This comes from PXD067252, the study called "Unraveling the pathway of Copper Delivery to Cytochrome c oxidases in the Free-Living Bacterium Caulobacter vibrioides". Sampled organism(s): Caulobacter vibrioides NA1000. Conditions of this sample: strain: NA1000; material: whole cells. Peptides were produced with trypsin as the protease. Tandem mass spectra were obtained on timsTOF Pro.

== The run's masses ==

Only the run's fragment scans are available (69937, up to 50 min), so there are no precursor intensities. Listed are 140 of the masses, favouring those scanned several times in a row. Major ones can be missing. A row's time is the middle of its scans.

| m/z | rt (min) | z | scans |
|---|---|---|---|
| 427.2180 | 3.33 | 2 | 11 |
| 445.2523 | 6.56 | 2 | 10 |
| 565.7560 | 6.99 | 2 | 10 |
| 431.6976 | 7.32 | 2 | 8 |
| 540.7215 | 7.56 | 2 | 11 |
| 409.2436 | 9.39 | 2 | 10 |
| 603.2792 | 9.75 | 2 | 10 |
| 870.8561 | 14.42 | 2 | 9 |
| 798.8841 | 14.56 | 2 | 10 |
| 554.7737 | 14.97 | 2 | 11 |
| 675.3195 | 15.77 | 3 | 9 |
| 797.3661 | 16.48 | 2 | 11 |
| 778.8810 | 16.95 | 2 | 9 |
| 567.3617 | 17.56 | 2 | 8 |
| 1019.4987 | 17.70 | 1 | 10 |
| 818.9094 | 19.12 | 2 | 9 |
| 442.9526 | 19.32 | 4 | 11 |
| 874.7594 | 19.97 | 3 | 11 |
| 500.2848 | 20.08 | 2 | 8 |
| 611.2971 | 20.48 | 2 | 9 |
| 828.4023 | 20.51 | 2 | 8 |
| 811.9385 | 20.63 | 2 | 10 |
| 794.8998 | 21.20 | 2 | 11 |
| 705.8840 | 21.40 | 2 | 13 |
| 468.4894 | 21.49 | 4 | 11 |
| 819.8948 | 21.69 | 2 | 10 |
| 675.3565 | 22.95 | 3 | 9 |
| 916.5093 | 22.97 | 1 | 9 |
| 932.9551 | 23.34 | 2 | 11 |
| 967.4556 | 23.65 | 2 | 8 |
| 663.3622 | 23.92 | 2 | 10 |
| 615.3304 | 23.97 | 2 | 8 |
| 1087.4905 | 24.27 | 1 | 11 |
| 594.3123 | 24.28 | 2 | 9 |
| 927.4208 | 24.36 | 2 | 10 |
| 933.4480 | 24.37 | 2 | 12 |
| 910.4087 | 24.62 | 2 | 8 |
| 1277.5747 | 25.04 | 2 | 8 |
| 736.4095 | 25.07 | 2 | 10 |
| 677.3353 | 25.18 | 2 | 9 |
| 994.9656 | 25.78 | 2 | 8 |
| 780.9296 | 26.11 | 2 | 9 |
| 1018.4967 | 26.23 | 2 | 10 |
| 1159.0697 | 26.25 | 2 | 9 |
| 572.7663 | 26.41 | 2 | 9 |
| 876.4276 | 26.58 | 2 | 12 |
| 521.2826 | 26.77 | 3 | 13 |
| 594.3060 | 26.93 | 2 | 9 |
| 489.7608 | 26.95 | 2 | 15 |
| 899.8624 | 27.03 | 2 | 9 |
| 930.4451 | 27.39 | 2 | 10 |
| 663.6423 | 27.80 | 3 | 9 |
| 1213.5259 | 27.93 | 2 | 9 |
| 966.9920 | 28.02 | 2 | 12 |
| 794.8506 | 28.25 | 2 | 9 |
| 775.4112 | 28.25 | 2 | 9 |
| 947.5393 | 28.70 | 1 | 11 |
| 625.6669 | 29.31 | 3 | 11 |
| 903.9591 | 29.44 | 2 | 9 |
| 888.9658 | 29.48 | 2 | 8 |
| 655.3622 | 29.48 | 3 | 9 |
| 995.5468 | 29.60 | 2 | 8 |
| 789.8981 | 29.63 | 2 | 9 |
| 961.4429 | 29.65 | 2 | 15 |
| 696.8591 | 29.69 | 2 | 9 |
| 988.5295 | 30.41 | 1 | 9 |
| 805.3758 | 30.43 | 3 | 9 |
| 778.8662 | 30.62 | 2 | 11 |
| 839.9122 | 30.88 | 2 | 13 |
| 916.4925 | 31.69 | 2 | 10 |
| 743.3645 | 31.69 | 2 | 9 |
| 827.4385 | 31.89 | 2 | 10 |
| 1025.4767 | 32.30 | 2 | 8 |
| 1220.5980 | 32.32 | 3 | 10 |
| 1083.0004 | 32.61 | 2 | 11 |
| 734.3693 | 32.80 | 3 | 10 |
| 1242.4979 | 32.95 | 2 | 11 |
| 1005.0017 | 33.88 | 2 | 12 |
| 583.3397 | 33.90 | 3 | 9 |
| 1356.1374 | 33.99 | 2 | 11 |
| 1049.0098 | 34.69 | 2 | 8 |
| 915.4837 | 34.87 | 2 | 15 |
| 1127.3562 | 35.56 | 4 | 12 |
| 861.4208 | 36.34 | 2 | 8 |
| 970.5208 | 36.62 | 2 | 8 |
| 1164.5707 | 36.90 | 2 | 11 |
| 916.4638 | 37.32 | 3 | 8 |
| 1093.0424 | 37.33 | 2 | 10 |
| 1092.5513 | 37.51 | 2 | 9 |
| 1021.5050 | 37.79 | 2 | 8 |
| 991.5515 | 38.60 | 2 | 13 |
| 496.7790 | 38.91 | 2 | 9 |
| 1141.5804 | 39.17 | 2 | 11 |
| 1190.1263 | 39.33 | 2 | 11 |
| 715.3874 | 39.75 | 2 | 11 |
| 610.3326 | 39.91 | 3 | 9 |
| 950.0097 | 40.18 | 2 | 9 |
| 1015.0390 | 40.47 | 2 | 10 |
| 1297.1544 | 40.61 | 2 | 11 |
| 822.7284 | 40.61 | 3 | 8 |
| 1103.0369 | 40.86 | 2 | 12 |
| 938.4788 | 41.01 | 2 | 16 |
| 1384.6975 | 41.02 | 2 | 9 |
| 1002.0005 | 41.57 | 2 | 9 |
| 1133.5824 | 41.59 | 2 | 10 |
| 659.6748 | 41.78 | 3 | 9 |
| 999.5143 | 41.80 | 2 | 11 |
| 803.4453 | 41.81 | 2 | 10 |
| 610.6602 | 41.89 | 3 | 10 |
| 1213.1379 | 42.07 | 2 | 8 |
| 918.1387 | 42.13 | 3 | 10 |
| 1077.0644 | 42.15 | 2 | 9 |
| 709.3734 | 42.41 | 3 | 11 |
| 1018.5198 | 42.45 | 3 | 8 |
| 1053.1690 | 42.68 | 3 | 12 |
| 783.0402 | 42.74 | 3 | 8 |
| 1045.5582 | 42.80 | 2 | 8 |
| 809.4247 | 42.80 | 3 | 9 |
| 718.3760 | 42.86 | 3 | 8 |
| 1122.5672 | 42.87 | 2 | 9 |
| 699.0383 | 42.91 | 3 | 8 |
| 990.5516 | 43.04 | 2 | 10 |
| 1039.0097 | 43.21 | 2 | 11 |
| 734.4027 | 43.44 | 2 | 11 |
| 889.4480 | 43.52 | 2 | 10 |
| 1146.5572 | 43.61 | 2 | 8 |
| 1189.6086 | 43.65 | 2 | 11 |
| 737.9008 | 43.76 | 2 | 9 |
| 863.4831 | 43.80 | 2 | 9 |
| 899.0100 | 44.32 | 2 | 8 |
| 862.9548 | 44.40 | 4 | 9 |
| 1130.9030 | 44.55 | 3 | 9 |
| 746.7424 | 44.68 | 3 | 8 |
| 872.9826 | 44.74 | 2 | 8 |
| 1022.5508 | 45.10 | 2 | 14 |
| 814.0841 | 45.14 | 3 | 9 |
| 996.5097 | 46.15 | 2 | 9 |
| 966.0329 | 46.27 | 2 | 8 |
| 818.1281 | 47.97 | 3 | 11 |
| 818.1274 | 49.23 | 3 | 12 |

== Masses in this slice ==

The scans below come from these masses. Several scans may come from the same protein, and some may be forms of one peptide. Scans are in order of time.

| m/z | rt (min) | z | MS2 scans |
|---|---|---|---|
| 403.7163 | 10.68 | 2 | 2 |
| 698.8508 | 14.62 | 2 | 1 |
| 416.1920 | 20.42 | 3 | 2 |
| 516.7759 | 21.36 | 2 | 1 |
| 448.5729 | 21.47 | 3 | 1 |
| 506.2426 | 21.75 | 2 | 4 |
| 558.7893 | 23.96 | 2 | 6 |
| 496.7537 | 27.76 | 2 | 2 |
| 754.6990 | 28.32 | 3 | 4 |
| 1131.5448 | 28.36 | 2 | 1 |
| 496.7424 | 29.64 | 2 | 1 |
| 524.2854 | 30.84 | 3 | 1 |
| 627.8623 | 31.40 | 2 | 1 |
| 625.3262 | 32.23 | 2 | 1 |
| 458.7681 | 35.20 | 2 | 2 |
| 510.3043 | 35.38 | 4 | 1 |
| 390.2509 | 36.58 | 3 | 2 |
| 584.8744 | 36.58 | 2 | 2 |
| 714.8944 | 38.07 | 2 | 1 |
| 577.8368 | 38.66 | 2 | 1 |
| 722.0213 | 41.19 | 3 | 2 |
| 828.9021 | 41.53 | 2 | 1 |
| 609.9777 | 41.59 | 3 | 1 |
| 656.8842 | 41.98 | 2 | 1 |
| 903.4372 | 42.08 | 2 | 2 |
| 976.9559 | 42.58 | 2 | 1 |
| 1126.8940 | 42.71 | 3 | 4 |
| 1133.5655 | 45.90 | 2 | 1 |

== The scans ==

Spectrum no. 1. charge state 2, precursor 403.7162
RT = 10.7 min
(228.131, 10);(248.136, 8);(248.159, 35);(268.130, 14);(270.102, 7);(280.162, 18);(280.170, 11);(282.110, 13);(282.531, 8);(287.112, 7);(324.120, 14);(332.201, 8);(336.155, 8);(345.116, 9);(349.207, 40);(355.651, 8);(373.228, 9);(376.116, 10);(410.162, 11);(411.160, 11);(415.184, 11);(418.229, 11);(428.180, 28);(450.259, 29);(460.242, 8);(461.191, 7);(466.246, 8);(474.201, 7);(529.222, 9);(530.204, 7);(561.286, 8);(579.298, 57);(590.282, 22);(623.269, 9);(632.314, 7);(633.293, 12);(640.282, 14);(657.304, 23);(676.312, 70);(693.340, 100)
Call: LNETTTK
Confidence: 0.99
From: Trigger factor (tig, B8GX17)
Peak assignments:
(228.131, 10) "b_2";(248.136, 8) "unassigned";(248.159, 35) "y_2";(268.130, 14) "unassigned";(270.102, 7) "unassigned";(280.162, 18) "unassigned";(280.170, 11) "unassigned";(282.110, 13) "unassigned";(282.531, 8) "unassigned";(287.112, 7) "unassigned";(324.120, 14) "unassigned";(332.201, 8) "unassigned";(336.155, 8) "unassigned";(345.116, 9) "unassigned";(349.207, 40) "y_3";(355.651, 8) "unassigned";(373.228, 9) "unassigned";(376.116, 10) "unassigned";(410.162, 11) "unassigned";(411.160, 11) "unassigned";(415.184, 11) "unassigned";(418.229, 11) "unassigned";(428.180, 28) "unassigned";(450.259, 29) "y_4";(460.242, 8) "unassigned";(461.191, 7) "unassigned";(466.246, 8) "unassigned";(474.201, 7) "unassigned";(529.222, 9) "unassigned";(530.204, 7) "unassigned";(561.286, 8) "y_5-H2O";(579.298, 57) "y_5";(590.282, 22) "unassigned";(623.269, 9) "unassigned";(632.314, 7) "unassigned";(633.293, 12) "unassigned";(640.282, 14) "unassigned";(657.304, 23) "unassigned";(676.312, 70) "y_6-NH3";(693.340, 100) "y_6"

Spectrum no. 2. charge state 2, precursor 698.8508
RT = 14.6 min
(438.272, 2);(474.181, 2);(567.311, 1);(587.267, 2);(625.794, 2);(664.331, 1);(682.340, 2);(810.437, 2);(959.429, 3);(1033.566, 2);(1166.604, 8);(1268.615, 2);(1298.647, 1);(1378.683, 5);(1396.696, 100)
Call: TEDQLKDEYKK
Confidence: 0.99
From: Trigger factor (tig, B8GX17)
Peak assignments:
(438.272, 2) "y_3";(474.181, 2) "b_4";(567.311, 1) "y_4";(587.267, 2) "b_5";(625.794, 2) "b_10++";(664.331, 1) "y_5-H2O";(682.340, 2) "y_5";(810.437, 2) "y_6";(959.429, 3) "b_8";(1033.566, 2) "y_8-H2O";(1166.604, 8) "y_9";(1268.615, 2) "unassigned";(1298.647, 1) "unassigned";(1378.683, 5) "unassigned";(1396.696, 100) "precursor"

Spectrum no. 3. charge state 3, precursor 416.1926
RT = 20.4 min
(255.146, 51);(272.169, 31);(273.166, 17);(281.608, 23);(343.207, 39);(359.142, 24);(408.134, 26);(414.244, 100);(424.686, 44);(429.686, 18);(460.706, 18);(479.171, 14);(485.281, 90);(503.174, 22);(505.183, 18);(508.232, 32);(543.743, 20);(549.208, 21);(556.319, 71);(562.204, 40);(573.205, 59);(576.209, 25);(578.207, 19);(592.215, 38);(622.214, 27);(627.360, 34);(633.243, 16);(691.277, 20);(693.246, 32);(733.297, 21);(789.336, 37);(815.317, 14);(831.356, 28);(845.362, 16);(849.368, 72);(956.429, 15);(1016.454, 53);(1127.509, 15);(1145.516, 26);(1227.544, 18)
Call: EDVVTMGGDPAR
Confidence: 0.60
Competing matches: none of these (0.40)
From: Aspartyl/glutamyl-tRNA(Asn/Gln) amidotransferase subunit C (gatC, B8GZJ6), if the peptide is right
Peak assignments:
(255.146, 51) "unassigned";(272.169, 31) "unassigned";(273.166, 17) "unassigned";(281.608, 23) "unassigned";(343.207, 39) "y_3";(359.142, 24) "unassigned";(408.134, 26) "unassigned";(414.244, 100) "unassigned";(424.686, 44) "unassigned";(429.686, 18) "unassigned";(460.706, 18) "unassigned";(479.171, 14) "unassigned";(485.281, 90) "unassigned";(503.174, 22) "unassigned";(505.183, 18) "unassigned";(508.232, 32) "unassigned";(543.743, 20) "unassigned";(549.208, 21) "unassigned";(556.319, 71) "unassigned";(562.204, 40) "unassigned";(573.205, 59) "unassigned";(576.209, 25) "unassigned";(578.207, 19) "unassigned";(592.215, 38) "unassigned";(622.214, 27) "unassigned";(627.360, 34) "unassigned";(633.243, 16) "unassigned";(691.277, 20) "unassigned";(693.246, 32) "unassigned";(733.297, 21) "unassigned";(789.336, 37) "b_8";(815.317, 14) "unassigned";(831.356, 28) "unassigned";(845.362, 16) "unassigned";(849.368, 72) "unassigned";(956.429, 15) "unassigned";(1016.454, 53) "unassigned";(1127.509, 15) "unassigned";(1145.516, 26) "unassigned";(1227.544, 18) "unassigned"

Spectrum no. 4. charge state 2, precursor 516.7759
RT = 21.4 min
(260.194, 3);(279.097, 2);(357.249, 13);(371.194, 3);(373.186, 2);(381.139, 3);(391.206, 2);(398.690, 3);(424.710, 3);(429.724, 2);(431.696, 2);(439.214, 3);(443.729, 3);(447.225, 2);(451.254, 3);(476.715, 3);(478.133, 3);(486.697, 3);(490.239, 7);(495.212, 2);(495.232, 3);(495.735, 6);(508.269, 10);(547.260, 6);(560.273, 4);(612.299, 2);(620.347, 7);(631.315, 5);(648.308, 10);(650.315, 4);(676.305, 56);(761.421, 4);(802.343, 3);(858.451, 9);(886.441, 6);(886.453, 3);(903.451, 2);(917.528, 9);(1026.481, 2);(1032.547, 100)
Call: DRFAGEPLK
Confidence: 0.99
From: NAD(FAD)-utilizing dehydrogenase (CCNA_00674, A0A0H3C4C5)
Peak assignments:
(260.194, 3) "y_2";(279.097, 2) "unassigned";(357.249, 13) "y_3";(371.194, 3) "unassigned";(373.186, 2) "unassigned";(381.139, 3) "unassigned";(391.206, 2) "a_3";(398.690, 3) "unassigned";(424.710, 3) "unassigned";(429.724, 2) "unassigned";(431.696, 2) "unassigned";(439.214, 3) "unassigned";(443.729, 3) "b_8++";(447.225, 2) "unassigned";(451.254, 3) "unassigned";(476.715, 3) "unassigned";(478.133, 3) "unassigned";(486.697, 3) "unassigned";(490.239, 7) "b_4";(495.212, 2) "unassigned";(495.232, 3) "unassigned";(495.735, 6) "unassigned";(508.269, 10) "precursor-NH3++";(547.260, 6) "b_5";(560.273, 4) "unassigned";(612.299, 2) "unassigned";(620.347, 7) "unassigned";(631.315, 5) "unassigned";(648.308, 10) "a_6";(650.315, 4) "unassigned";(676.305, 56) "b_6";(761.421, 4) "y_7";(802.343, 3) "unassigned";(858.451, 9) "a_8";(886.441, 6) "b_8";(886.453, 3) "unassigned";(903.451, 2) "unassigned";(917.528, 9) "y_8";(1026.481, 2) "unassigned";(1032.547, 100) "precursor"

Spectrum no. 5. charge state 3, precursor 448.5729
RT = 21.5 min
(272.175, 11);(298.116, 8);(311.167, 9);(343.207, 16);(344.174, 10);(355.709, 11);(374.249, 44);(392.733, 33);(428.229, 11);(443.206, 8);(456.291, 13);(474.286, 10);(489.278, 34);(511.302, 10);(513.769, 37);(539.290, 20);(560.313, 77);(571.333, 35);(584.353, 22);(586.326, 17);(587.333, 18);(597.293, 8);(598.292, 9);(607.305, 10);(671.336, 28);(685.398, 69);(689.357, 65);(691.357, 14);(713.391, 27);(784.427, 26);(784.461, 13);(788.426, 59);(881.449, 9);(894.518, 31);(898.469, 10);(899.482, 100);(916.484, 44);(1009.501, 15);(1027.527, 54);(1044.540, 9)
Call: IWQQVEADKAR
Confidence: 0.99
From: Trigger factor (tig, B8GX17)
Peak assignments:
(272.175, 11) "a_2";(298.116, 8) "unassigned";(311.167, 9) "unassigned";(343.207, 16) "unassigned";(344.174, 10) "unassigned";(355.709, 11) "unassigned";(374.249, 44) "y_3";(392.733, 33) "unassigned";(428.229, 11) "b_3";(443.206, 8) "WQQ internal";(456.291, 13) "unassigned";(474.286, 10) "unassigned";(489.278, 34) "y_4";(511.302, 10) "unassigned";(513.769, 37) "y_9-H2O++";(539.290, 20) "unassigned";(560.313, 77) "y_5";(571.333, 35) "unassigned";(584.353, 22) "unassigned";(586.326, 17) "unassigned";(587.333, 18) "unassigned";(597.293, 8) "unassigned";(598.292, 9) "unassigned";(607.305, 10) "y_10-NH3++";(671.336, 28) "unassigned";(685.398, 69) "unassigned";(689.357, 65) "y_6";(691.357, 14) "unassigned";(713.391, 27) "unassigned";(784.427, 26) "unassigned";(784.461, 13) "unassigned";(788.426, 59) "y_7";(881.449, 9) "unassigned";(894.518, 31) "unassigned";(898.469, 10) "y_8-H2O";(899.482, 100) "unassigned";(916.484, 44) "y_8";(1009.501, 15) "unassigned";(1027.527, 54) "unassigned";(1044.540, 9) "y_9"

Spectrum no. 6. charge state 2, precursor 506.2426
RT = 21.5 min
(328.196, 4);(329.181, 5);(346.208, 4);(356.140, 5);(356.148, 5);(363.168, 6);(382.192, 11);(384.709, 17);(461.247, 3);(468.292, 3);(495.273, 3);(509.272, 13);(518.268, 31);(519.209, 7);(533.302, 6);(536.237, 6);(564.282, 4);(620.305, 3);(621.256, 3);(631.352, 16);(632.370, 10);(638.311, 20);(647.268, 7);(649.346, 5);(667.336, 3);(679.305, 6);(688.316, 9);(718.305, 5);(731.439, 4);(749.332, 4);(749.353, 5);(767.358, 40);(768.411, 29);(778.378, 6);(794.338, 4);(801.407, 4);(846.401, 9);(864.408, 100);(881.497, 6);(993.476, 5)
Call: FPEEYQAK
Confidence: 0.99
From: Trigger factor (tig, B8GX17)
Peak assignments:
(328.196, 4) "y_3-H2O";(329.181, 5) "y_3-NH3";(346.208, 4) "y_3";(356.140, 5) "unassigned";(356.148, 5) "PEE internal";(363.168, 6) "YQA internal";(382.192, 11) "unassigned";(384.709, 17) "unassigned";(461.247, 3) "unassigned";(468.292, 3) "unassigned";(495.273, 3) "unassigned";(509.272, 13) "y_4";(518.268, 31) "unassigned";(519.209, 7) "PEEY internal";(533.302, 6) "unassigned";(536.237, 6) "unassigned";(564.282, 4) "unassigned";(620.305, 3) "y_5-H2O";(621.256, 3) "unassigned";(631.352, 16) "unassigned";(632.370, 10) "unassigned";(638.311, 20) "y_5";(647.268, 7) "PEEYQ internal";(649.346, 5) "unassigned";(667.336, 3) "unassigned";(679.305, 6) "unassigned";(688.316, 9) "unassigned";(718.305, 5) "PEEYQA internal";(731.439, 4) "unassigned";(749.332, 4) "unassigned";(749.353, 5) "y_6-H2O";(767.358, 40) "y_6";(768.411, 29) "unassigned";(778.378, 6) "unassigned";(794.338, 4) "b_6";(801.407, 4) "unassigned";(846.401, 9) "y_7-H2O";(864.408, 100) "y_7";(881.497, 6) "unassigned";(993.476, 5) "unassigned"
Further peaks fit a co-eluting peptide: MIHLGANTR, charge 2, m/z 506.77; its peaks: b_3 382.192, y_4 461.247, b_4 495.273, y_5 518.268, y_6 631.352, y_7 768.411, y_8 881.497

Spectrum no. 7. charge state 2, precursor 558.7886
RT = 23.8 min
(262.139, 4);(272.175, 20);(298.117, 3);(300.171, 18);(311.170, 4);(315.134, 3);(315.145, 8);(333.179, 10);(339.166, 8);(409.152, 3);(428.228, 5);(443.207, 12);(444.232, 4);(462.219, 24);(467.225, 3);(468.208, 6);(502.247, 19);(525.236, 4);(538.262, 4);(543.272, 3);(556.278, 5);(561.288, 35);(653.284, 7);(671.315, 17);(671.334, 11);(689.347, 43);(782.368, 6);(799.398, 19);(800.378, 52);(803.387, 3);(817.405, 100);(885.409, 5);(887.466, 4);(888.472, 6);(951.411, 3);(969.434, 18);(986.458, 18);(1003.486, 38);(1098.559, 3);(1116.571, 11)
Relative to scan 5, this peptide measures about 227.13 Da lighter. The peaks in common include that scan's b_3. Shifted by that mass: scan 5's y_4 to 262.139 (y_2 here), y_5 to 333.179 (y_3 here), y_6 to 462.219 (y_4 here), y_7 to 561.288 (y_5 here), y_8 to 689.347 (y_6 here).
Call: IWQQVEADK
Confidence: 0.99
From: Trigger factor (tig, B8GX17)
Peak assignments:
(262.139, 4) "y_2";(272.175, 20) "a_2";(298.117, 3) "unassigned";(300.171, 18) "b_2";(311.170, 4) "unassigned";(315.134, 3) "unassigned";(315.145, 8) "WQ internal";(333.179, 10) "y_3";(339.166, 8) "unassigned";(409.152, 3) "unassigned";(428.228, 5) "b_3";(443.207, 12) "WQQ internal";(444.232, 4) "unassigned";(462.219, 24) "y_4";(467.225, 3) "unassigned";(468.208, 6) "unassigned";(502.247, 19) "y_8++";(525.236, 4) "unassigned";(538.262, 4) "unassigned";(543.272, 3) "y_5-H2O";(556.278, 5) "unassigned";(561.288, 35) "y_5";(653.284, 7) "unassigned";(671.315, 17) "unassigned";(671.334, 11) "y_6-H2O";(689.347, 43) "y_6";(782.368, 6) "unassigned";(799.398, 19) "y_7-H2O";(800.378, 52) "y_7-NH3";(803.387, 3) "unassigned";(817.405, 100) "y_7";(885.409, 5) "unassigned";(887.466, 4) "unassigned";(888.472, 6) "unassigned";(951.411, 3) "unassigned";(969.434, 18) "unassigned";(986.458, 18) "y_8-NH3";(1003.486, 38) "y_8";(1098.559, 3) "unassigned";(1116.571, 11) "precursor"

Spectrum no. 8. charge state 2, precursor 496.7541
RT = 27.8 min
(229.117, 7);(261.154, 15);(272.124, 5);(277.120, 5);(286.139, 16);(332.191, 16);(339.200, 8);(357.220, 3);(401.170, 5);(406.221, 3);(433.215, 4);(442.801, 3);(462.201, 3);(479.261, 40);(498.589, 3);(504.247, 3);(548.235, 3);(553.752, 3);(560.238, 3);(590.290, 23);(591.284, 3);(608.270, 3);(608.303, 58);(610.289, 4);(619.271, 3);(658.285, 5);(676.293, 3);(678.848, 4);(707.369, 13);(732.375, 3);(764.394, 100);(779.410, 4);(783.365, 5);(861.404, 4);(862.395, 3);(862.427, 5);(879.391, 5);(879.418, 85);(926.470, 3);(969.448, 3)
Call: IDGVEFAGGK
Confidence: 0.99
From: Trigger factor (tig, B8GX17)
Peak assignments:
(229.117, 7) "b_2";(261.154, 15) "y_3";(272.124, 5) "DGV internal";(277.120, 5) "EF internal";(286.139, 16) "b_3";(332.191, 16) "y_4";(339.200, 8) "unassigned";(357.220, 3) "unassigned";(401.170, 5) "unassigned";(406.221, 3) "unassigned";(433.215, 4) "unassigned";(442.801, 3) "unassigned";(462.201, 3) "unassigned";(479.261, 40) "y_5";(498.589, 3) "unassigned";(504.247, 3) "unassigned";(548.235, 3) "unassigned";(553.752, 3) "unassigned";(560.238, 3) "unassigned";(590.290, 23) "y_6-H2O";(591.284, 3) "unassigned";(608.270, 3) "unassigned";(608.303, 58) "y_6";(610.289, 4) "unassigned";(619.271, 3) "unassigned";(658.285, 5) "unassigned";(676.293, 3) "unassigned";(678.848, 4) "unassigned";(707.369, 13) "y_7";(732.375, 3) "unassigned";(764.394, 100) "y_8";(779.410, 4) "unassigned";(783.365, 5) "unassigned";(861.404, 4) "y_9-H2O";(862.395, 3) "y_9-NH3";(862.427, 5) "unassigned";(879.391, 5) "unassigned";(879.418, 85) "y_9";(926.470, 3) "unassigned";(969.448, 3) "unassigned"

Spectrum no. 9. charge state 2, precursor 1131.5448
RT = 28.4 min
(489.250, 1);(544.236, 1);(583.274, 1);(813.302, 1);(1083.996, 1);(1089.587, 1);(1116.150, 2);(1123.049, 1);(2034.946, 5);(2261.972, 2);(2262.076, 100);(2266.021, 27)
Call: GGLPPEDAEKTEDQLKDEYK
Confidence: 0.60
Competing matches: none of these (0.40)
From: Trigger factor (tig, B8GX17), if the peptide is right
Peak assignments:
(489.250, 1) "unassigned";(544.236, 1) "unassigned";(583.274, 1) "unassigned";(813.302, 1) "unassigned";(1083.996, 1) "unassigned";(1089.587, 1) "unassigned";(1116.150, 2) "unassigned";(1123.049, 1) "precursor-NH3++";(2034.946, 5) "y_17";(2261.972, 2) "unassigned";(2262.076, 100) "precursor";(2266.021, 27) "unassigned"

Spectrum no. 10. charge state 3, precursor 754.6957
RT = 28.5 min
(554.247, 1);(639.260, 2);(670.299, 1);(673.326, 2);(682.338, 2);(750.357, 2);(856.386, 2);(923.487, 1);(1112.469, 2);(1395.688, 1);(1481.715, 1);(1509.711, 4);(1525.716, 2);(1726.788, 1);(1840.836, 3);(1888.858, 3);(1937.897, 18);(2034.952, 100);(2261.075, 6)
Call: GGLPPEDAEKTEDQLKDEYK
Confidence: 0.90
From: Trigger factor (tig, B8GX17)
Peak assignments:
(554.247, 1) "y_4";(639.260, 2) "PPEDAE internal";(670.299, 1) "b_13++";(673.326, 2) "unassigned";(682.338, 2) "y_5";(750.357, 2) "unassigned";(856.386, 2) "unassigned";(923.487, 1) "y_7";(1112.469, 2) "unassigned";(1395.688, 1) "unassigned";(1481.715, 1) "unassigned";(1509.711, 4) "unassigned";(1525.716, 2) "y_12";(1726.788, 1) "unassigned";(1840.836, 3) "y_15";(1888.858, 3) "unassigned";(1937.897, 18) "y_16";(2034.952, 100) "y_17";(2261.075, 6) "unassigned"

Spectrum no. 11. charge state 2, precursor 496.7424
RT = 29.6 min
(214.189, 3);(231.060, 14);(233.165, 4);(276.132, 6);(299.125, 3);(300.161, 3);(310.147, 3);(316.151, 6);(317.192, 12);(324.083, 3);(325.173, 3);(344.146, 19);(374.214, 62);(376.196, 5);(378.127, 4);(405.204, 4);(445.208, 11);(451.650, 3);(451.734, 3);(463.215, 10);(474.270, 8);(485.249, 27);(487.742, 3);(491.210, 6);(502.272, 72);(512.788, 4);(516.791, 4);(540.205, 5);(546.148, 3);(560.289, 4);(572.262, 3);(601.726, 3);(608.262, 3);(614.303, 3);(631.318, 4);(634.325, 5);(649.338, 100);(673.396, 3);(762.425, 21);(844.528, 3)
Call: no reliable match

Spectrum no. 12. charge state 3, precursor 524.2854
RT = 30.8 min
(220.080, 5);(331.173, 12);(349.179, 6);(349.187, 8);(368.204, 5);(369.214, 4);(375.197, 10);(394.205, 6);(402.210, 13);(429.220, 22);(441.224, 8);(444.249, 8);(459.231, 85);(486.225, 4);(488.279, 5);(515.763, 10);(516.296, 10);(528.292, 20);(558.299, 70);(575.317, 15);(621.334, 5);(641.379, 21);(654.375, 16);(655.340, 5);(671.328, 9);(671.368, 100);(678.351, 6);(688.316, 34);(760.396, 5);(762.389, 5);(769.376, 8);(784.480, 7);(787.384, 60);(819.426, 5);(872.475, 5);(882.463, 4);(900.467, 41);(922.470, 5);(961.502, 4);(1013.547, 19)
Call: unassigned

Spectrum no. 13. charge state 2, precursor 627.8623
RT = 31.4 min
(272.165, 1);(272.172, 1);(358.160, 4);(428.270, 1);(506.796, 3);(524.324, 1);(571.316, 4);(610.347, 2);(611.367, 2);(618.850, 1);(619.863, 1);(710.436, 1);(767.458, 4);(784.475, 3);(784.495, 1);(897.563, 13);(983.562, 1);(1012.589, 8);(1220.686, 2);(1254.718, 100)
Call: LEDLGVSLRPR
Confidence: 0.99
From: NAD(FAD)-utilizing dehydrogenase (CCNA_00674, A0A0H3C4C5)
Peak assignments:
(272.165, 1) "unassigned";(272.172, 1) "y_2";(358.160, 4) "b_3";(428.270, 1) "y_3";(506.796, 3) "y_9++";(524.324, 1) "y_4-NH3";(571.316, 4) "y_10++";(610.347, 2) "unassigned";(611.367, 2) "y_5-NH3";(618.850, 1) "precursor-H2O++";(619.863, 1) "unassigned";(710.436, 1) "y_6-NH3";(767.458, 4) "y_7-NH3";(784.475, 3) "y_7";(784.495, 1) "unassigned";(897.563, 13) "y_8";(983.562, 1) "b_9";(1012.589, 8) "y_9";(1220.686, 2) "unassigned";(1254.718, 100) "precursor"

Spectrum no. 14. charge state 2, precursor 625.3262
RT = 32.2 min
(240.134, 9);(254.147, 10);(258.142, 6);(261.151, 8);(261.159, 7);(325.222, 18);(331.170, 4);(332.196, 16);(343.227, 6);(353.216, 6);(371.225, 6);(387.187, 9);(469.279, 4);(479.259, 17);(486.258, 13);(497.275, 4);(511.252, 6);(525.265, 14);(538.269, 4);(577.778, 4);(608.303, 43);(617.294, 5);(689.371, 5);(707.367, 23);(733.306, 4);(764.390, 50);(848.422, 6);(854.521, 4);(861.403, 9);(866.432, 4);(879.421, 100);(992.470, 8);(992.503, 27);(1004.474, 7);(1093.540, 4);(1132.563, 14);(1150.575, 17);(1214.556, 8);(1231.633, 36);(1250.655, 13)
Against scan 8, the neutral mass is about 257.14 Da heavier. Recurring here: that scan's y_3, y_4, y_5, y_6, y_7, y_8 and y_9. Moved by the same mass: that scan's b_2 to 486.258 (b_5 here).
Call: VGTIDGVEFAGGK
Confidence: 0.99
From: Trigger factor (tig, B8GX17)
Peak assignments:
(240.134, 9) "b_3-H2O";(254.147, 10) "unassigned";(258.142, 6) "b_3";(261.151, 8) "unassigned";(261.159, 7) "y_3";(325.222, 18) "unassigned";(331.170, 4) "unassigned";(332.196, 16) "y_4";(343.227, 6) "unassigned";(353.216, 6) "b_4-H2O";(371.225, 6) "b_4";(387.187, 9) "GTID internal";(469.279, 4) "unassigned";(479.259, 17) "y_5";(486.258, 13) "b_5";(497.275, 4) "unassigned";(511.252, 6) "unassigned";(525.265, 14) "b_6-H2O";(538.269, 4) "y_11-H2O++";(577.778, 4) "unassigned";(608.303, 43) "y_6";(617.294, 5) "unassigned";(689.371, 5) "y_7-H2O";(707.367, 23) "y_7";(733.306, 4) "unassigned";(764.390, 50) "y_8";(848.422, 6) "unassigned";(854.521, 4) "unassigned";(861.403, 9) "y_9-H2O";(866.432, 4) "unassigned";(879.421, 100) "y_9";(992.470, 8) "unassigned";(992.503, 27) "y_10";(1004.474, 7) "unassigned";(1093.540, 4) "y_11";(1132.563, 14) "y_12-H2O";(1150.575, 17) "y_12";(1214.556, 8) "unassigned";(1231.633, 36) "unassigned";(1250.655, 13) "unassigned"

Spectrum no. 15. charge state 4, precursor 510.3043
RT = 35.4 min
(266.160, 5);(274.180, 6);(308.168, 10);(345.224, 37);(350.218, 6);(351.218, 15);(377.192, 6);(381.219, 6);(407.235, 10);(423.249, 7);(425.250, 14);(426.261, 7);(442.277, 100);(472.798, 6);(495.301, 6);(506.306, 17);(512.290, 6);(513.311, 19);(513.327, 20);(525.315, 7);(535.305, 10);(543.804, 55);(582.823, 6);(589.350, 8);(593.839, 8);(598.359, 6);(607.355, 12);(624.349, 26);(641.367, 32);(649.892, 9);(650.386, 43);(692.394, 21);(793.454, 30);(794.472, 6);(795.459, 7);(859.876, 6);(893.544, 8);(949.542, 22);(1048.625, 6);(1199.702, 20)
Call: VLHGVTPIRPLDVQAPAVR
Confidence: 0.99
From: Biofilm formation and stress response factor BsmA (CCNA_03153, A0A0H3CAW2)
Peak assignments:
(266.160, 5) "unassigned";(274.180, 6) "unassigned";(308.168, 10) "LHG internal";(345.224, 37) "y_3";(350.218, 6) "b_3";(351.218, 15) "unassigned";(377.192, 6) "unassigned";(381.219, 6) "unassigned";(407.235, 10) "b_4";(423.249, 7) "unassigned";(425.250, 14) "y_4-NH3";(426.261, 7) "unassigned";(442.277, 100) "y_4";(472.798, 6) "unassigned";(495.301, 6) "unassigned";(506.306, 17) "b_5";(512.290, 6) "unassigned";(513.311, 19) "y_5";(513.327, 20) "unassigned";(525.315, 7) "unassigned";(535.305, 10) "unassigned";(543.804, 55) "unassigned";(582.823, 6) "unassigned";(589.350, 8) "b_6-H2O";(593.839, 8) "unassigned";(598.359, 6) "unassigned";(607.355, 12) "b_6";(624.349, 26) "y_6-NH3";(641.367, 32) "y_6";(649.892, 9) "b_12++";(650.386, 43) "unassigned";(692.394, 21) "unassigned";(793.454, 30) "unassigned";(794.472, 6) "unassigned";(795.459, 7) "unassigned";(859.876, 6) "unassigned";(893.544, 8) "unassigned";(949.542, 22) "unassigned";(1048.625, 6) "unassigned";(1199.702, 20) "unassigned"

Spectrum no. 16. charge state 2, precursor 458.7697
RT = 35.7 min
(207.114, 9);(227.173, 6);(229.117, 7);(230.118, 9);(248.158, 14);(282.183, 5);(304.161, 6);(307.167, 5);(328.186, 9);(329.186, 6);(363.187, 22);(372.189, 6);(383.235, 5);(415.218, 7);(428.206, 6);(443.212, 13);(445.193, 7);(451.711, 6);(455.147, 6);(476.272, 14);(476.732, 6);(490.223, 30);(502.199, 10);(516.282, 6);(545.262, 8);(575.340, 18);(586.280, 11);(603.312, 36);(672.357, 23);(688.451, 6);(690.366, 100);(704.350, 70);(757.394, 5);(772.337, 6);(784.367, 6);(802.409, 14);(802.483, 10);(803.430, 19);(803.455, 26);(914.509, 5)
Call: LLDVLDTK
Confidence: 0.99
From: Trigger factor (tig, B8GX17)
Peak assignments:
(207.114, 9) "unassigned";(227.173, 6) "b_2";(229.117, 7) "unassigned";(230.118, 9) "unassigned";(248.158, 14) "y_2";(282.183, 5) "unassigned";(304.161, 6) "unassigned";(307.167, 5) "unassigned";(328.186, 9) "LDV internal";(329.186, 6) "unassigned";(363.187, 22) "y_3";(372.189, 6) "unassigned";(383.235, 5) "unassigned";(415.218, 7) "unassigned";(428.206, 6) "unassigned";(443.212, 13) "DVLD internal";(445.193, 7) "unassigned";(451.711, 6) "unassigned";(455.147, 6) "unassigned";(476.272, 14) "y_4";(476.732, 6) "unassigned";(490.223, 30) "unassigned";(502.199, 10) "unassigned";(516.282, 6) "unassigned";(545.262, 8) "unassigned";(575.340, 18) "y_5";(586.280, 11) "unassigned";(603.312, 36) "unassigned";(672.357, 23) "y_6-H2O";(688.451, 6) "unassigned";(690.366, 100) "y_6";(704.350, 70) "unassigned";(757.394, 5) "unassigned";(772.337, 6) "unassigned";(784.367, 6) "unassigned";(802.409, 14) "unassigned";(802.483, 10) "unassigned";(803.430, 19) "unassigned";(803.455, 26) "y_7";(914.509, 5) "unassigned"

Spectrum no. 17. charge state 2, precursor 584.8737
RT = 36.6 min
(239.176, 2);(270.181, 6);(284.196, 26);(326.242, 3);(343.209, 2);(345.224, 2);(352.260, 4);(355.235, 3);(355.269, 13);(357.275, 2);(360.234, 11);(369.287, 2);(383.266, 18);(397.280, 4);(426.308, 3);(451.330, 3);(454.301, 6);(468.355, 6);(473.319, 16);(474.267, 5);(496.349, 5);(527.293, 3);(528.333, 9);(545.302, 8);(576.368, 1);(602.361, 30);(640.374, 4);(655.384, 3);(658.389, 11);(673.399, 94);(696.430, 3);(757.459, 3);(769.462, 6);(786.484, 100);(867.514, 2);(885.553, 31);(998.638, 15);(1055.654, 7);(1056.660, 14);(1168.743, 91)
Call: LGLVLAEIGRK
Confidence: 0.99
From: Trigger factor (tig, B8GX17)
Peak assignments:
(239.176, 2) "unassigned";(270.181, 6) "GLV internal";(284.196, 26) "b_3";(326.242, 3) "LVL internal";(343.209, 2) "y_3-NH3";(345.224, 2) "unassigned";(352.260, 4) "unassigned";(355.235, 3) "unassigned";(355.269, 13) "a_4";(357.275, 2) "unassigned";(360.234, 11) "y_3";(369.287, 2) "unassigned";(383.266, 18) "b_4";(397.280, 4) "LVLA internal";(426.308, 3) "unassigned";(451.330, 3) "unassigned";(454.301, 6) "unassigned";(468.355, 6) "a_5";(473.319, 16) "y_4";(474.267, 5) "unassigned";(496.349, 5) "b_5";(527.293, 3) "unassigned";(528.333, 9) "y_10++";(545.302, 8) "unassigned";(576.368, 1) "precursor-NH3++";(602.361, 30) "y_5";(640.374, 4) "unassigned";(655.384, 3) "y_6-H2O";(658.389, 11) "unassigned";(673.399, 94) "y_6";(696.430, 3) "b_7";(757.459, 3) "unassigned";(769.462, 6) "y_7-NH3";(786.484, 100) "y_7";(867.514, 2) "unassigned";(885.553, 31) "y_8";(998.638, 15) "y_9";(1055.654, 7) "y_10";(1056.660, 14) "unassigned";(1168.743, 91) "precursor"

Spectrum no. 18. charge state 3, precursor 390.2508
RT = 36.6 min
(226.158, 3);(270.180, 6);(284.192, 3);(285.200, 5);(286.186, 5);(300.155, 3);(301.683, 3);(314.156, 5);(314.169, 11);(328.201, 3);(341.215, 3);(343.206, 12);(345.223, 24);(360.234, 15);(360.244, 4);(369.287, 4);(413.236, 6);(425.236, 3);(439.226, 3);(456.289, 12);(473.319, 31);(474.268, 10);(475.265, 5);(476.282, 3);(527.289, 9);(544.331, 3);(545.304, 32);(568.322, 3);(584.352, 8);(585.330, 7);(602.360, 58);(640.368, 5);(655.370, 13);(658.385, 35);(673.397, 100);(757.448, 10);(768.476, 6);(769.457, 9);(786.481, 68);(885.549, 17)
The same neutral mass as scan 17, at another charge and at about the same time. The peaks in common include scan 17's y_3, y_4, y_5, y_6, y_7 and y_8.
Call: LGLVLAEIGRK
Confidence: 0.99
From: Trigger factor (tig, B8GX17)
Peak assignments:
(226.158, 3) "unassigned";(270.180, 6) "GLV internal";(284.192, 3) "unassigned";(285.200, 5) "y_2-H2O";(286.186, 5) "y_2-NH3";(300.155, 3) "EIG internal";(301.683, 3) "y_5++";(314.156, 5) "unassigned";(314.169, 11) "LAE internal";(328.201, 3) "y_6-H2O++";(341.215, 3) "unassigned";(343.206, 12) "y_3-NH3";(345.223, 24) "unassigned";(360.234, 15) "y_3";(360.244, 4) "unassigned";(369.287, 4) "unassigned";(413.236, 6) "VLAE internal";(425.236, 3) "unassigned";(439.226, 3) "unassigned";(456.289, 12) "y_4-NH3";(473.319, 31) "y_4";(474.268, 10) "unassigned";(475.265, 5) "unassigned";(476.282, 3) "unassigned";(527.289, 9) "unassigned";(544.331, 3) "unassigned";(545.304, 32) "unassigned";(568.322, 3) "unassigned";(584.352, 8) "y_5-H2O";(585.330, 7) "y_5-NH3";(602.360, 58) "y_5";(640.368, 5) "unassigned";(655.370, 13) "unassigned";(658.385, 35) "unassigned";(673.397, 100) "y_6";(757.448, 10) "unassigned";(768.476, 6) "y_7-H2O";(769.457, 9) "y_7-NH3";(786.481, 68) "y_7";(885.549, 17) "y_8"

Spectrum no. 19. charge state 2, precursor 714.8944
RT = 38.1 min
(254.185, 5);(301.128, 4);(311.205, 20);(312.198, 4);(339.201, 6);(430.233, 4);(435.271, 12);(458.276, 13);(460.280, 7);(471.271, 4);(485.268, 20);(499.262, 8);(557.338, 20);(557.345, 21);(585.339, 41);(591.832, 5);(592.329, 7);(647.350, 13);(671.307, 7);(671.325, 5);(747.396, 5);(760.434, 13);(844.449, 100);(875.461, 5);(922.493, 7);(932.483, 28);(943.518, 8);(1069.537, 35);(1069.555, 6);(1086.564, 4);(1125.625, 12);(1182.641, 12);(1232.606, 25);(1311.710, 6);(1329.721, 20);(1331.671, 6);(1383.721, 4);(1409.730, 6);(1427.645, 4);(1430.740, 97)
Call: VFGVT[Dehydrated]VPASELATR
Confidence: 0.85
Competing matches: none of these (0.15)
From: Trigger factor (tig, B8GX17)
Peak assignments:
(254.185, 5) "unassigned";(301.128, 4) "unassigned";(311.205, 20) "unassigned";(312.198, 4) "unassigned";(339.201, 6) "GVT[Dehydrated]V internal";(430.233, 4) "unassigned";(435.271, 12) "unassigned";(458.276, 13) "unassigned";(460.280, 7) "y_4";(471.271, 4) "unassigned";(485.268, 20) "unassigned";(499.262, 8) "unassigned";(557.338, 20) "unassigned";(557.345, 21) "a_6";(585.339, 41) "b_6";(591.832, 5) "y_12++";(592.329, 7) "y_12++ isotope";(647.350, 13) "unassigned";(671.307, 7) "unassigned";(671.325, 5) "unassigned";(747.396, 5) "y_7";(760.434, 13) "unassigned";(844.449, 100) "y_8";(875.461, 5) "unassigned";(922.493, 7) "unassigned";(932.483, 28) "unassigned";(943.518, 8) "y_9";(1069.537, 35) "unassigned";(1069.555, 6) "unassigned";(1086.564, 4) "unassigned";(1125.625, 12) "y_11";(1182.641, 12) "y_12";(1232.606, 25) "unassigned";(1311.710, 6) "y_13-H2O";(1329.721, 20) "y_13";(1331.671, 6) "unassigned";(1383.721, 4) "unassigned";(1409.730, 6) "unassigned";(1427.645, 4) "unassigned";(1430.740, 97) "unassigned"

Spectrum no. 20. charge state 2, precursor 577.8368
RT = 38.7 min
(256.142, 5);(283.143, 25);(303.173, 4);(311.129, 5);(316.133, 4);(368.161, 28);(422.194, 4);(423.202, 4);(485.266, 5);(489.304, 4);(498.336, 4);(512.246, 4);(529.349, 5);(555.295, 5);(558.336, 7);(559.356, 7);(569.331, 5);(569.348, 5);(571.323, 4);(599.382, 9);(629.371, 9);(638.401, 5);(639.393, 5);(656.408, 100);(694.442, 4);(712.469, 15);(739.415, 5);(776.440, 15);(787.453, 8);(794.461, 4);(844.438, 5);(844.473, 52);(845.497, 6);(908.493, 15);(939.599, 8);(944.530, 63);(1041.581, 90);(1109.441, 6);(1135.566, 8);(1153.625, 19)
Call: LPPAFAALAQR
Confidence: 0.99
From: Nucleoside/nucleotide kinase (CCNA_03004, A0A0H3CC04)
Peak assignments:
(256.142, 5) "unassigned";(283.143, 25) "unassigned";(303.173, 4) "unassigned";(311.129, 5) "unassigned";(316.133, 4) "unassigned";(368.161, 28) "unassigned";(422.194, 4) "unassigned";(423.202, 4) "unassigned";(485.266, 5) "unassigned";(489.304, 4) "unassigned";(498.336, 4) "unassigned";(512.246, 4) "unassigned";(529.349, 5) "unassigned";(555.295, 5) "PPAFAA internal";(558.336, 7) "y_5";(559.356, 7) "unassigned";(569.331, 5) "unassigned";(569.348, 5) "unassigned";(571.323, 4) "PAFAAL internal";(599.382, 9) "unassigned";(629.371, 9) "y_6";(638.401, 5) "unassigned";(639.393, 5) "unassigned";(656.408, 100) "unassigned";(694.442, 4) "unassigned";(712.469, 15) "unassigned";(739.415, 5) "unassigned";(776.440, 15) "y_7";(787.453, 8) "unassigned";(794.461, 4) "unassigned";(844.438, 5) "unassigned";(844.473, 52) "unassigned";(845.497, 6) "unassigned";(908.493, 15) "unassigned";(939.599, 8) "unassigned";(944.530, 63) "y_9";(1041.581, 90) "y_10";(1109.441, 6) "unassigned";(1135.566, 8) "unassigned";(1153.625, 19) "unassigned"

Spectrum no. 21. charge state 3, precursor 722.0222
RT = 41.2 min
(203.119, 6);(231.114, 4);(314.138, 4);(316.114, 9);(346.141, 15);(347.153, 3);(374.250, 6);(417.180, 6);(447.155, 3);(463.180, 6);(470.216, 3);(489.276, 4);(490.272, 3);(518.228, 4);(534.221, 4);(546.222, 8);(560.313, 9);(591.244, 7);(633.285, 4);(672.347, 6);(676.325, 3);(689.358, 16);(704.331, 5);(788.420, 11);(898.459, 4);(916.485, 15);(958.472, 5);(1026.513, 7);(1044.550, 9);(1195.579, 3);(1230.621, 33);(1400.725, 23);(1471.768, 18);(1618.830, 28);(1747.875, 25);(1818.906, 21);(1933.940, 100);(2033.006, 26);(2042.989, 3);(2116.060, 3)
Relative to scan 5, this peptide measures about 820.35 Da heavier. Shared peaks include that scan's y_3, y_4, y_5, y_6, y_7, y_8 and y_9.
Call: MVDAEFAGIWQQVEADKAR
Confidence: 0.99
From: Trigger factor (tig, B8GX17)
Peak assignments:
(203.119, 6) "a_2";(231.114, 4) "b_2";(314.138, 4) "unassigned";(316.114, 9) "DAE internal";(346.141, 15) "b_3";(347.153, 3) "unassigned";(374.250, 6) "y_3";(417.180, 6) "b_4";(447.155, 3) "unassigned";(463.180, 6) "DAEF internal";(470.216, 3) "unassigned";(489.276, 4) "y_4";(490.272, 3) "unassigned";(518.228, 4) "a_5";(534.221, 4) "unassigned";(546.222, 8) "b_5";(560.313, 9) "y_5";(591.244, 7) "unassigned";(633.285, 4) "unassigned";(672.347, 6) "y_11++";(676.325, 3) "unassigned";(689.358, 16) "y_6";(704.331, 5) "unassigned";(788.420, 11) "y_7";(898.459, 4) "unassigned";(916.485, 15) "y_8";(958.472, 5) "y_17-H2O++";(1026.513, 7) "unassigned";(1044.550, 9) "y_9";(1195.579, 3) "unassigned";(1230.621, 33) "y_10";(1400.725, 23) "y_12";(1471.768, 18) "y_13";(1618.830, 28) "y_14";(1747.875, 25) "y_15";(1818.906, 21) "y_16";(1933.940, 100) "y_17";(2033.006, 26) "y_18";(2042.989, 3) "unassigned";(2116.060, 3) "unassigned"

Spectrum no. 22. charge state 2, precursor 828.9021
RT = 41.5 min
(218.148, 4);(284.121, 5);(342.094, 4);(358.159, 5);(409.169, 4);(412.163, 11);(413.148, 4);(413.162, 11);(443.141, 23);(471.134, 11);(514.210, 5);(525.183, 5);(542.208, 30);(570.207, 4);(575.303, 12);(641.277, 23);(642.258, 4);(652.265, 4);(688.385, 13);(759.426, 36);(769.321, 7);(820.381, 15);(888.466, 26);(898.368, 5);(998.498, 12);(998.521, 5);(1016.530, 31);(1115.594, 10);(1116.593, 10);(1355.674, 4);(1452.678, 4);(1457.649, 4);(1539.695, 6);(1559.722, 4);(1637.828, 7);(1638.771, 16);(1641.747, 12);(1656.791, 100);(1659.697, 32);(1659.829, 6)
Call: VSDE[Dehydrated]EVQEALDELAK
Confidence: 0.35
Competing matches: VSD[Dehydrated]EEVQEALDELAK (0.25); VS[Dehydrated]DEEVQEALDELAK (0.20); VSDEE[Dehydrated]VQEALDELAK (0.10)
Same sequence; the site is what is uncertain.
From: Trigger factor (tig, B8GX17)
Peak assignments under the best match:
(218.148, 4) "y_2";(284.121, 5) "b_3-H2O";(342.094, 4) "unassigned";(358.159, 5) "LDE internal";(409.169, 4) "unassigned";(412.163, 11) "unassigned";(413.148, 4) "unassigned";(413.162, 11) "b_4";(443.141, 23) "SDE[Dehydrated]E internal";(471.134, 11) "unassigned";(514.210, 5) "a_5";(525.183, 5) "unassigned";(542.208, 30) "b_5";(570.207, 4) "unassigned";(575.303, 12) "y_5";(641.277, 23) "b_6";(642.258, 4) "unassigned";(652.265, 4) "unassigned";(688.385, 13) "y_6";(759.426, 36) "y_7";(769.321, 7) "b_7";(820.381, 15) "precursor-NH3++";(888.466, 26) "y_8";(898.368, 5) "b_8";(998.498, 12) "unassigned";(998.521, 5) "y_9-H2O";(1016.530, 31) "y_9";(1115.594, 10) "y_10";(1116.593, 10) "y_10 isotope";(1355.674, 4) "y_12";(1452.678, 4) "y_13-H2O";(1457.649, 4) "unassigned";(1539.695, 6) "y_14-H2O";(1559.722, 4) "unassigned";(1637.828, 7) "unassigned";(1638.771, 16) "unassigned";(1641.747, 12) "unassigned";(1656.791, 100) "precursor";(1659.697, 32) "unassigned";(1659.829, 6) "unassigned"

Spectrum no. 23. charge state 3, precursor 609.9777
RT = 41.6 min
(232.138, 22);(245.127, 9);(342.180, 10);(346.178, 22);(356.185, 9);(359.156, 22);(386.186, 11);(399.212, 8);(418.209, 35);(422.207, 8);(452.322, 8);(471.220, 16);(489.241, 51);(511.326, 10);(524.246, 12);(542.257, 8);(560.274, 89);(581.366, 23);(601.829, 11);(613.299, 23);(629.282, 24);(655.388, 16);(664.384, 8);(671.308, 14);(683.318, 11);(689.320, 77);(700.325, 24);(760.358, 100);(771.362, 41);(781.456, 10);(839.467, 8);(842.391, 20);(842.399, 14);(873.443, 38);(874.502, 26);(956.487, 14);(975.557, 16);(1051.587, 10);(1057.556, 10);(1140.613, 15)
Call: SAAEAQAAAALLAEAAADGR
Confidence: 0.99
From: Chromosome replication regulator protein HdaA (hdaA, A0A0H3C884)
Peak assignments:
(232.138, 22) "y_2";(245.127, 9) "y_5++";(342.180, 10) "unassigned";(346.178, 22) "unassigned";(356.185, 9) "unassigned";(359.156, 22) "b_4";(386.186, 11) "unassigned";(399.212, 8) "unassigned";(418.209, 35) "y_4";(422.207, 8) "unassigned";(452.322, 8) "unassigned";(471.220, 16) "unassigned";(489.241, 51) "y_5";(511.326, 10) "unassigned";(524.246, 12) "unassigned";(542.257, 8) "unassigned";(560.274, 89) "y_6";(581.366, 23) "unassigned";(601.829, 11) "unassigned";(613.299, 23) "unassigned";(629.282, 24) "b_7";(655.388, 16) "unassigned";(664.384, 8) "unassigned";(671.308, 14) "y_7-H2O";(683.318, 11) "unassigned";(689.320, 77) "y_7";(700.325, 24) "b_8";(760.358, 100) "y_8";(771.362, 41) "b_9";(781.456, 10) "unassigned";(839.467, 8) "unassigned";(842.391, 20) "unassigned";(842.399, 14) "b_10";(873.443, 38) "y_9";(874.502, 26) "unassigned";(956.487, 14) "unassigned";(975.557, 16) "unassigned";(1051.587, 10) "unassigned";(1057.556, 10) "y_11";(1140.613, 15) "unassigned"

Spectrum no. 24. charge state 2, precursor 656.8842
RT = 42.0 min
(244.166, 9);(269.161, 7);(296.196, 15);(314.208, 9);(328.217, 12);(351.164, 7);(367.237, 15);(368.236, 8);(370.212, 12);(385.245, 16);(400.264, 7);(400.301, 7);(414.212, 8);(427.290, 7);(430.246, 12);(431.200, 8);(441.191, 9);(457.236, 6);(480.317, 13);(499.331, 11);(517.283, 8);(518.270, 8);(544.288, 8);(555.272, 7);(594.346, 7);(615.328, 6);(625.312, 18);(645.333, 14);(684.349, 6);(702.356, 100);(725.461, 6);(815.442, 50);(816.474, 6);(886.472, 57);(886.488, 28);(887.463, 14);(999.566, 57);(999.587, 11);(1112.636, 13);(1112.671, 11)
Call: VTILALGGASWPK
Confidence: 0.99
From: NAD(FAD)-utilizing dehydrogenase (CCNA_00674, A0A0H3C4C5)
Peak assignments:
(244.166, 9) "y_2";(269.161, 7) "unassigned";(296.196, 15) "b_3-H2O";(314.208, 9) "b_3";(328.217, 12) "unassigned";(351.164, 7) "unassigned";(367.237, 15) "unassigned";(368.236, 8) "unassigned";(370.212, 12) "unassigned";(385.245, 16) "unassigned";(400.264, 7) "unassigned";(400.301, 7) "unassigned";(414.212, 8) "unassigned";(427.290, 7) "b_4";(430.246, 12) "y_3";(431.200, 8) "unassigned";(441.191, 9) "unassigned";(457.236, 6) "unassigned";(480.317, 13) "b_5-H2O";(499.331, 11) "unassigned";(517.283, 8) "y_4";(518.270, 8) "unassigned";(544.288, 8) "unassigned";(555.272, 7) "unassigned";(594.346, 7) "unassigned";(615.328, 6) "unassigned";(625.312, 18) "unassigned";(645.333, 14) "y_6";(684.349, 6) "y_7-H2O";(702.356, 100) "y_7";(725.461, 6) "b_8";(815.442, 50) "y_8";(816.474, 6) "unassigned";(886.472, 57) "y_9";(886.488, 28) "unassigned";(887.463, 14) "unassigned";(999.566, 57) "y_10";(999.587, 11) "unassigned";(1112.636, 13) "y_11";(1112.671, 11) "unassigned"

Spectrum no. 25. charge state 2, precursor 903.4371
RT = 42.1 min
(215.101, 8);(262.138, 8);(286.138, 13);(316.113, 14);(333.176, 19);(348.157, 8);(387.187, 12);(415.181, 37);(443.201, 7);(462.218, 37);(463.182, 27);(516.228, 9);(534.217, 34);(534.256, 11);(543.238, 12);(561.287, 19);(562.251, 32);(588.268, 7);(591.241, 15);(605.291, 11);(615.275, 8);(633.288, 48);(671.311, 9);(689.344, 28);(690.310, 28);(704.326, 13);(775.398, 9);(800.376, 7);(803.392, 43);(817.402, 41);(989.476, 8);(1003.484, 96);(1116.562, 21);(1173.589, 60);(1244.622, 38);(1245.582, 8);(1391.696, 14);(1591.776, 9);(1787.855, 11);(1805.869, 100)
Relative to scan 7, the neutral mass is about 689.30 Da heavier. Recurring here: that scan's y_2, y_3, y_4, y_5, y_6, y_7 and y_8. Moved by the same mass: scan 7's b_2 to 989.476 (b_9 here).
Call: VDAEFAGIWQQVEADK
Confidence: 0.99
From: Trigger factor (tig, B8GX17)
Peak assignments:
(215.101, 8) "b_2";(262.138, 8) "y_2";(286.138, 13) "b_3";(316.113, 14) "DAE internal";(333.176, 19) "y_3";(348.157, 8) "AEF internal";(387.187, 12) "a_4";(415.181, 37) "b_4";(443.201, 7) "WQQ internal";(462.218, 37) "y_4";(463.182, 27) "DAEF internal";(516.228, 9) "unassigned";(534.217, 34) "unassigned";(534.256, 11) "a_5";(543.238, 12) "unassigned";(561.287, 19) "y_5";(562.251, 32) "b_5";(588.268, 7) "unassigned";(591.241, 15) "unassigned";(605.291, 11) "a_6";(615.275, 8) "b_6-H2O";(633.288, 48) "b_6";(671.311, 9) "unassigned";(689.344, 28) "y_6";(690.310, 28) "b_7";(704.326, 13) "unassigned";(775.398, 9) "a_8";(800.376, 7) "y_7-NH3";(803.392, 43) "b_8";(817.402, 41) "y_7";(989.476, 8) "b_9";(1003.484, 96) "y_8";(1116.562, 21) "y_9";(1173.589, 60) "y_10";(1244.622, 38) "y_11";(1245.582, 8) "b_11";(1391.696, 14) "y_12";(1591.776, 9) "y_14";(1787.855, 11) "unassigned";(1805.869, 100) "precursor"

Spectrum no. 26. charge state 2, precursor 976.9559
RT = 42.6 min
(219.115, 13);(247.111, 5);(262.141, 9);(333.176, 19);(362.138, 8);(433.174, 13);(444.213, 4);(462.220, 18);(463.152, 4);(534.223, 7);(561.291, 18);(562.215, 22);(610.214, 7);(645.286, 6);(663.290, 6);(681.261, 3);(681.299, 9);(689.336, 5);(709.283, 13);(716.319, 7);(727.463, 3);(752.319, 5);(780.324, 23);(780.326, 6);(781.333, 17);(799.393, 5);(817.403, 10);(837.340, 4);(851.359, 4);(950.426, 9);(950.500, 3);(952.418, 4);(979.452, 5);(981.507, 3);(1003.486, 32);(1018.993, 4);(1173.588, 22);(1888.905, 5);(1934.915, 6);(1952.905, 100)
Compared with scan 25, the neutral mass is about 147.04 Da heavier. Recurring here: scan 25's y_2, y_3, y_4, y_5, y_6, y_7, y_8 and y_10. Moved by the same mass: scan 25's b_2 to 362.138 (b_3 here), b_3 to 433.174 (b_4 here), b_4 to 562.215 (b_5 here), b_5 to 709.283 (b_6 here), b_6 to 780.324 (b_7 here).
Call: M[Oxidation]VDAEFAGIWQQVEADK
Confidence: 0.99
From: Trigger factor (tig, B8GX17)
Peak assignments:
(219.115, 13) "a_2";(247.111, 5) "b_2";(262.141, 9) "y_2";(333.176, 19) "y_3";(362.138, 8) "b_3";(433.174, 13) "b_4";(444.213, 4) "y_4-H2O";(462.220, 18) "y_4";(463.152, 4) "unassigned";(534.223, 7) "a_5";(561.291, 18) "y_5";(562.215, 22) "b_5";(610.214, 7) "unassigned";(645.286, 6) "b_6-CH4SO";(663.290, 6) "unassigned";(681.261, 3) "unassigned";(681.299, 9) "unassigned";(689.336, 5) "y_6";(709.283, 13) "b_6";(716.319, 7) "b_7-CH4SO";(727.463, 3) "unassigned";(752.319, 5) "unassigned";(780.324, 23) "b_7";(780.326, 6) "unassigned";(781.333, 17) "b_7 isotope";(799.393, 5) "y_7-H2O";(817.403, 10) "y_7";(837.340, 4) "b_8";(851.359, 4) "unassigned";(950.426, 9) "b_9";(950.500, 3) "unassigned";(952.418, 4) "unassigned";(979.452, 5) "unassigned";(981.507, 3) "unassigned";(1003.486, 32) "y_8";(1018.993, 4) "unassigned";(1173.588, 22) "y_10";(1888.905, 5) "unassigned";(1934.915, 6) "unassigned";(1952.905, 100) "precursor"

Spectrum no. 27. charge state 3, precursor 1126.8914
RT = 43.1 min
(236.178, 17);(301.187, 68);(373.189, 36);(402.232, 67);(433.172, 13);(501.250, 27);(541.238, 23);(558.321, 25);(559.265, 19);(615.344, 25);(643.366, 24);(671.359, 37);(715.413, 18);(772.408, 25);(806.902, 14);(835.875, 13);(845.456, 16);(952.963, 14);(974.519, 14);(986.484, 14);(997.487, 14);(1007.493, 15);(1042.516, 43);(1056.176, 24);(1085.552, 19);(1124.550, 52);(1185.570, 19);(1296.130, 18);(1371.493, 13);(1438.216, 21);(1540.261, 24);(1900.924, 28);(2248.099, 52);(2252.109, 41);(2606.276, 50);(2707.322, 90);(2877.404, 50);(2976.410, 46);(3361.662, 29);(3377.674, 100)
Call: none found

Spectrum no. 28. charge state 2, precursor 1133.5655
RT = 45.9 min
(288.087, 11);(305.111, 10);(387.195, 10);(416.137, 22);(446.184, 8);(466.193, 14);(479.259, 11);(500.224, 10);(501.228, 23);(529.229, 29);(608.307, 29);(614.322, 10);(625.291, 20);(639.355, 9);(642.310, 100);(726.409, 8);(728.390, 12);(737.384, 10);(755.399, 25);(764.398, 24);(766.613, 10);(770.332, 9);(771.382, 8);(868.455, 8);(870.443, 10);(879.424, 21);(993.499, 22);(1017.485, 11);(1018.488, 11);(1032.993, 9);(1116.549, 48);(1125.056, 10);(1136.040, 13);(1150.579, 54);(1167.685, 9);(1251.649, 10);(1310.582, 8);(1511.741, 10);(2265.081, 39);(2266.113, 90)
Against scan 14, the neutral mass is about 1016.48 Da heavier. Recurring here: scan 14's y_5, y_6, y_8, y_9 and y_12.
Call: DGDQLLIDFVGTIDGVEFAGGK
Confidence: 0.99
From: Trigger factor (tig, B8GX17)
Peak assignments:
(288.087, 11) "b_3";(305.111, 10) "unassigned";(387.195, 10) "unassigned";(416.137, 22) "b_4";(446.184, 8) "unassigned";(466.193, 14) "unassigned";(479.259, 11) "y_5";(500.224, 10) "unassigned";(501.228, 23) "unassigned";(529.229, 29) "b_5";(608.307, 29) "y_6";(614.322, 10) "unassigned";(625.291, 20) "b_6-NH3";(639.355, 9) "unassigned";(642.310, 100) "b_6";(726.409, 8) "unassigned";(728.390, 12) "unassigned";(737.384, 10) "b_7-H2O";(755.399, 25) "b_7";(764.398, 24) "y_8";(766.613, 10) "unassigned";(770.332, 9) "unassigned";(771.382, 8) "unassigned";(868.455, 8) "unassigned";(870.443, 10) "unassigned";(879.424, 21) "y_9";(993.499, 22) "unassigned";(1017.485, 11) "b_9";(1018.488, 11) "b_9 isotope";(1032.993, 9) "unassigned";(1116.549, 48) "b_10";(1125.056, 10) "precursor-NH3++";(1136.040, 13) "unassigned";(1150.579, 54) "y_12";(1167.685, 9) "unassigned";(1251.649, 10) "unassigned";(1310.582, 8) "unassigned";(1511.741, 10) "y_15";(2265.081, 39) "unassigned";(2266.113, 90) "unassigned"

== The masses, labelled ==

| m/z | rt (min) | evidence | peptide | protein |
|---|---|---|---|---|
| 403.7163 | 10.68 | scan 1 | LNETTTK | tig |
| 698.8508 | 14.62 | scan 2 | TEDQLKDEYKK | tig |
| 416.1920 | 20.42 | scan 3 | EDVVTMGGDPAR (uncertain) | gatC, if the peptide is right |
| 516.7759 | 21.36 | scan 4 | DRFAGEPLK | NAD(FAD)-utilizing dehydrogenase (A0A0H3C4C5) |
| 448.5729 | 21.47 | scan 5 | IWQQVEADKAR | tig |
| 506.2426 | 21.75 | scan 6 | FPEEYQAK | tig |
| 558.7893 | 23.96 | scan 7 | IWQQVEADK | tig |
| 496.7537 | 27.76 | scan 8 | IDGVEFAGGK | tig |
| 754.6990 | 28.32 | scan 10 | GGLPPEDAEKTEDQLKDEYK | tig |
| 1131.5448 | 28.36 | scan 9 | GGLPPEDAEKTEDQLKDEYK (uncertain) | tig, if the peptide is right |
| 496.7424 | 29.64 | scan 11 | no label | - |
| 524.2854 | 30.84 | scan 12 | no label | - |
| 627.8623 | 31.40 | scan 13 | LEDLGVSLRPR | NAD(FAD)-utilizing dehydrogenase (A0A0H3C4C5) |
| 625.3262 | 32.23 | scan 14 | VGTIDGVEFAGGK | tig |
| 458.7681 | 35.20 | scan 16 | LLDVLDTK | tig |
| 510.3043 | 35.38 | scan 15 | VLHGVTPIRPLDVQAPAVR | Biofilm formation and stress response factor BsmA (A0A0H3CAW2) |
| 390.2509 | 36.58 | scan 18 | LGLVLAEIGRK | tig |
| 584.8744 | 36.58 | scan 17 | LGLVLAEIGRK | tig |
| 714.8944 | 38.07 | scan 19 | VFGVT[Dehydrated]VPASELATR | tig |
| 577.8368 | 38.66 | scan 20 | LPPAFAALAQR | Nucleoside/nucleotide kinase (A0A0H3CC04) |
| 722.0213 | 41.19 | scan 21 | MVDAEFAGIWQQVEADKAR | tig |
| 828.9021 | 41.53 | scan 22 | VSDE[Dehydrated]EVQEALDELAK (site uncertain) | tig |
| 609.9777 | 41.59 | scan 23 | SAAEAQAAAALLAEAAADGR | hdaA |
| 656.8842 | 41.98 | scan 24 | VTILALGGASWPK | NAD(FAD)-utilizing dehydrogenase (A0A0H3C4C5) |
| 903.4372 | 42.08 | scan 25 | VDAEFAGIWQQVEADK | tig |
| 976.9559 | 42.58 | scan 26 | M[Oxidation]VDAEFAGIWQQVEADK | tig |
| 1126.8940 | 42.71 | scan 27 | no label | - |
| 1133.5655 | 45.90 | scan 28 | DGDQLLIDFVGTIDGVEFAGGK | tig |

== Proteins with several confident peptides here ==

- Scans 1, 2, 5, 6, 7, 8, 10, 14, 16, 17, 18, 19, 21, 22, 25, 26 and 28: 16 peptides of Trigger factor (tig, B8GX17). These scans cover residues 14-27, 71-77, 137-151, 168-189, 225-232, 296-303, 312-351 and 359-369 of its 452 residues. Scan 9 may belong here too.
- Scans 4, 13 and 24: 3 peptides of NAD(FAD)-utilizing dehydrogenase (CCNA_00674, A0A0H3C4C5). These scans cover residues 136-146, 173-185 and 223-231 of its 415 residues.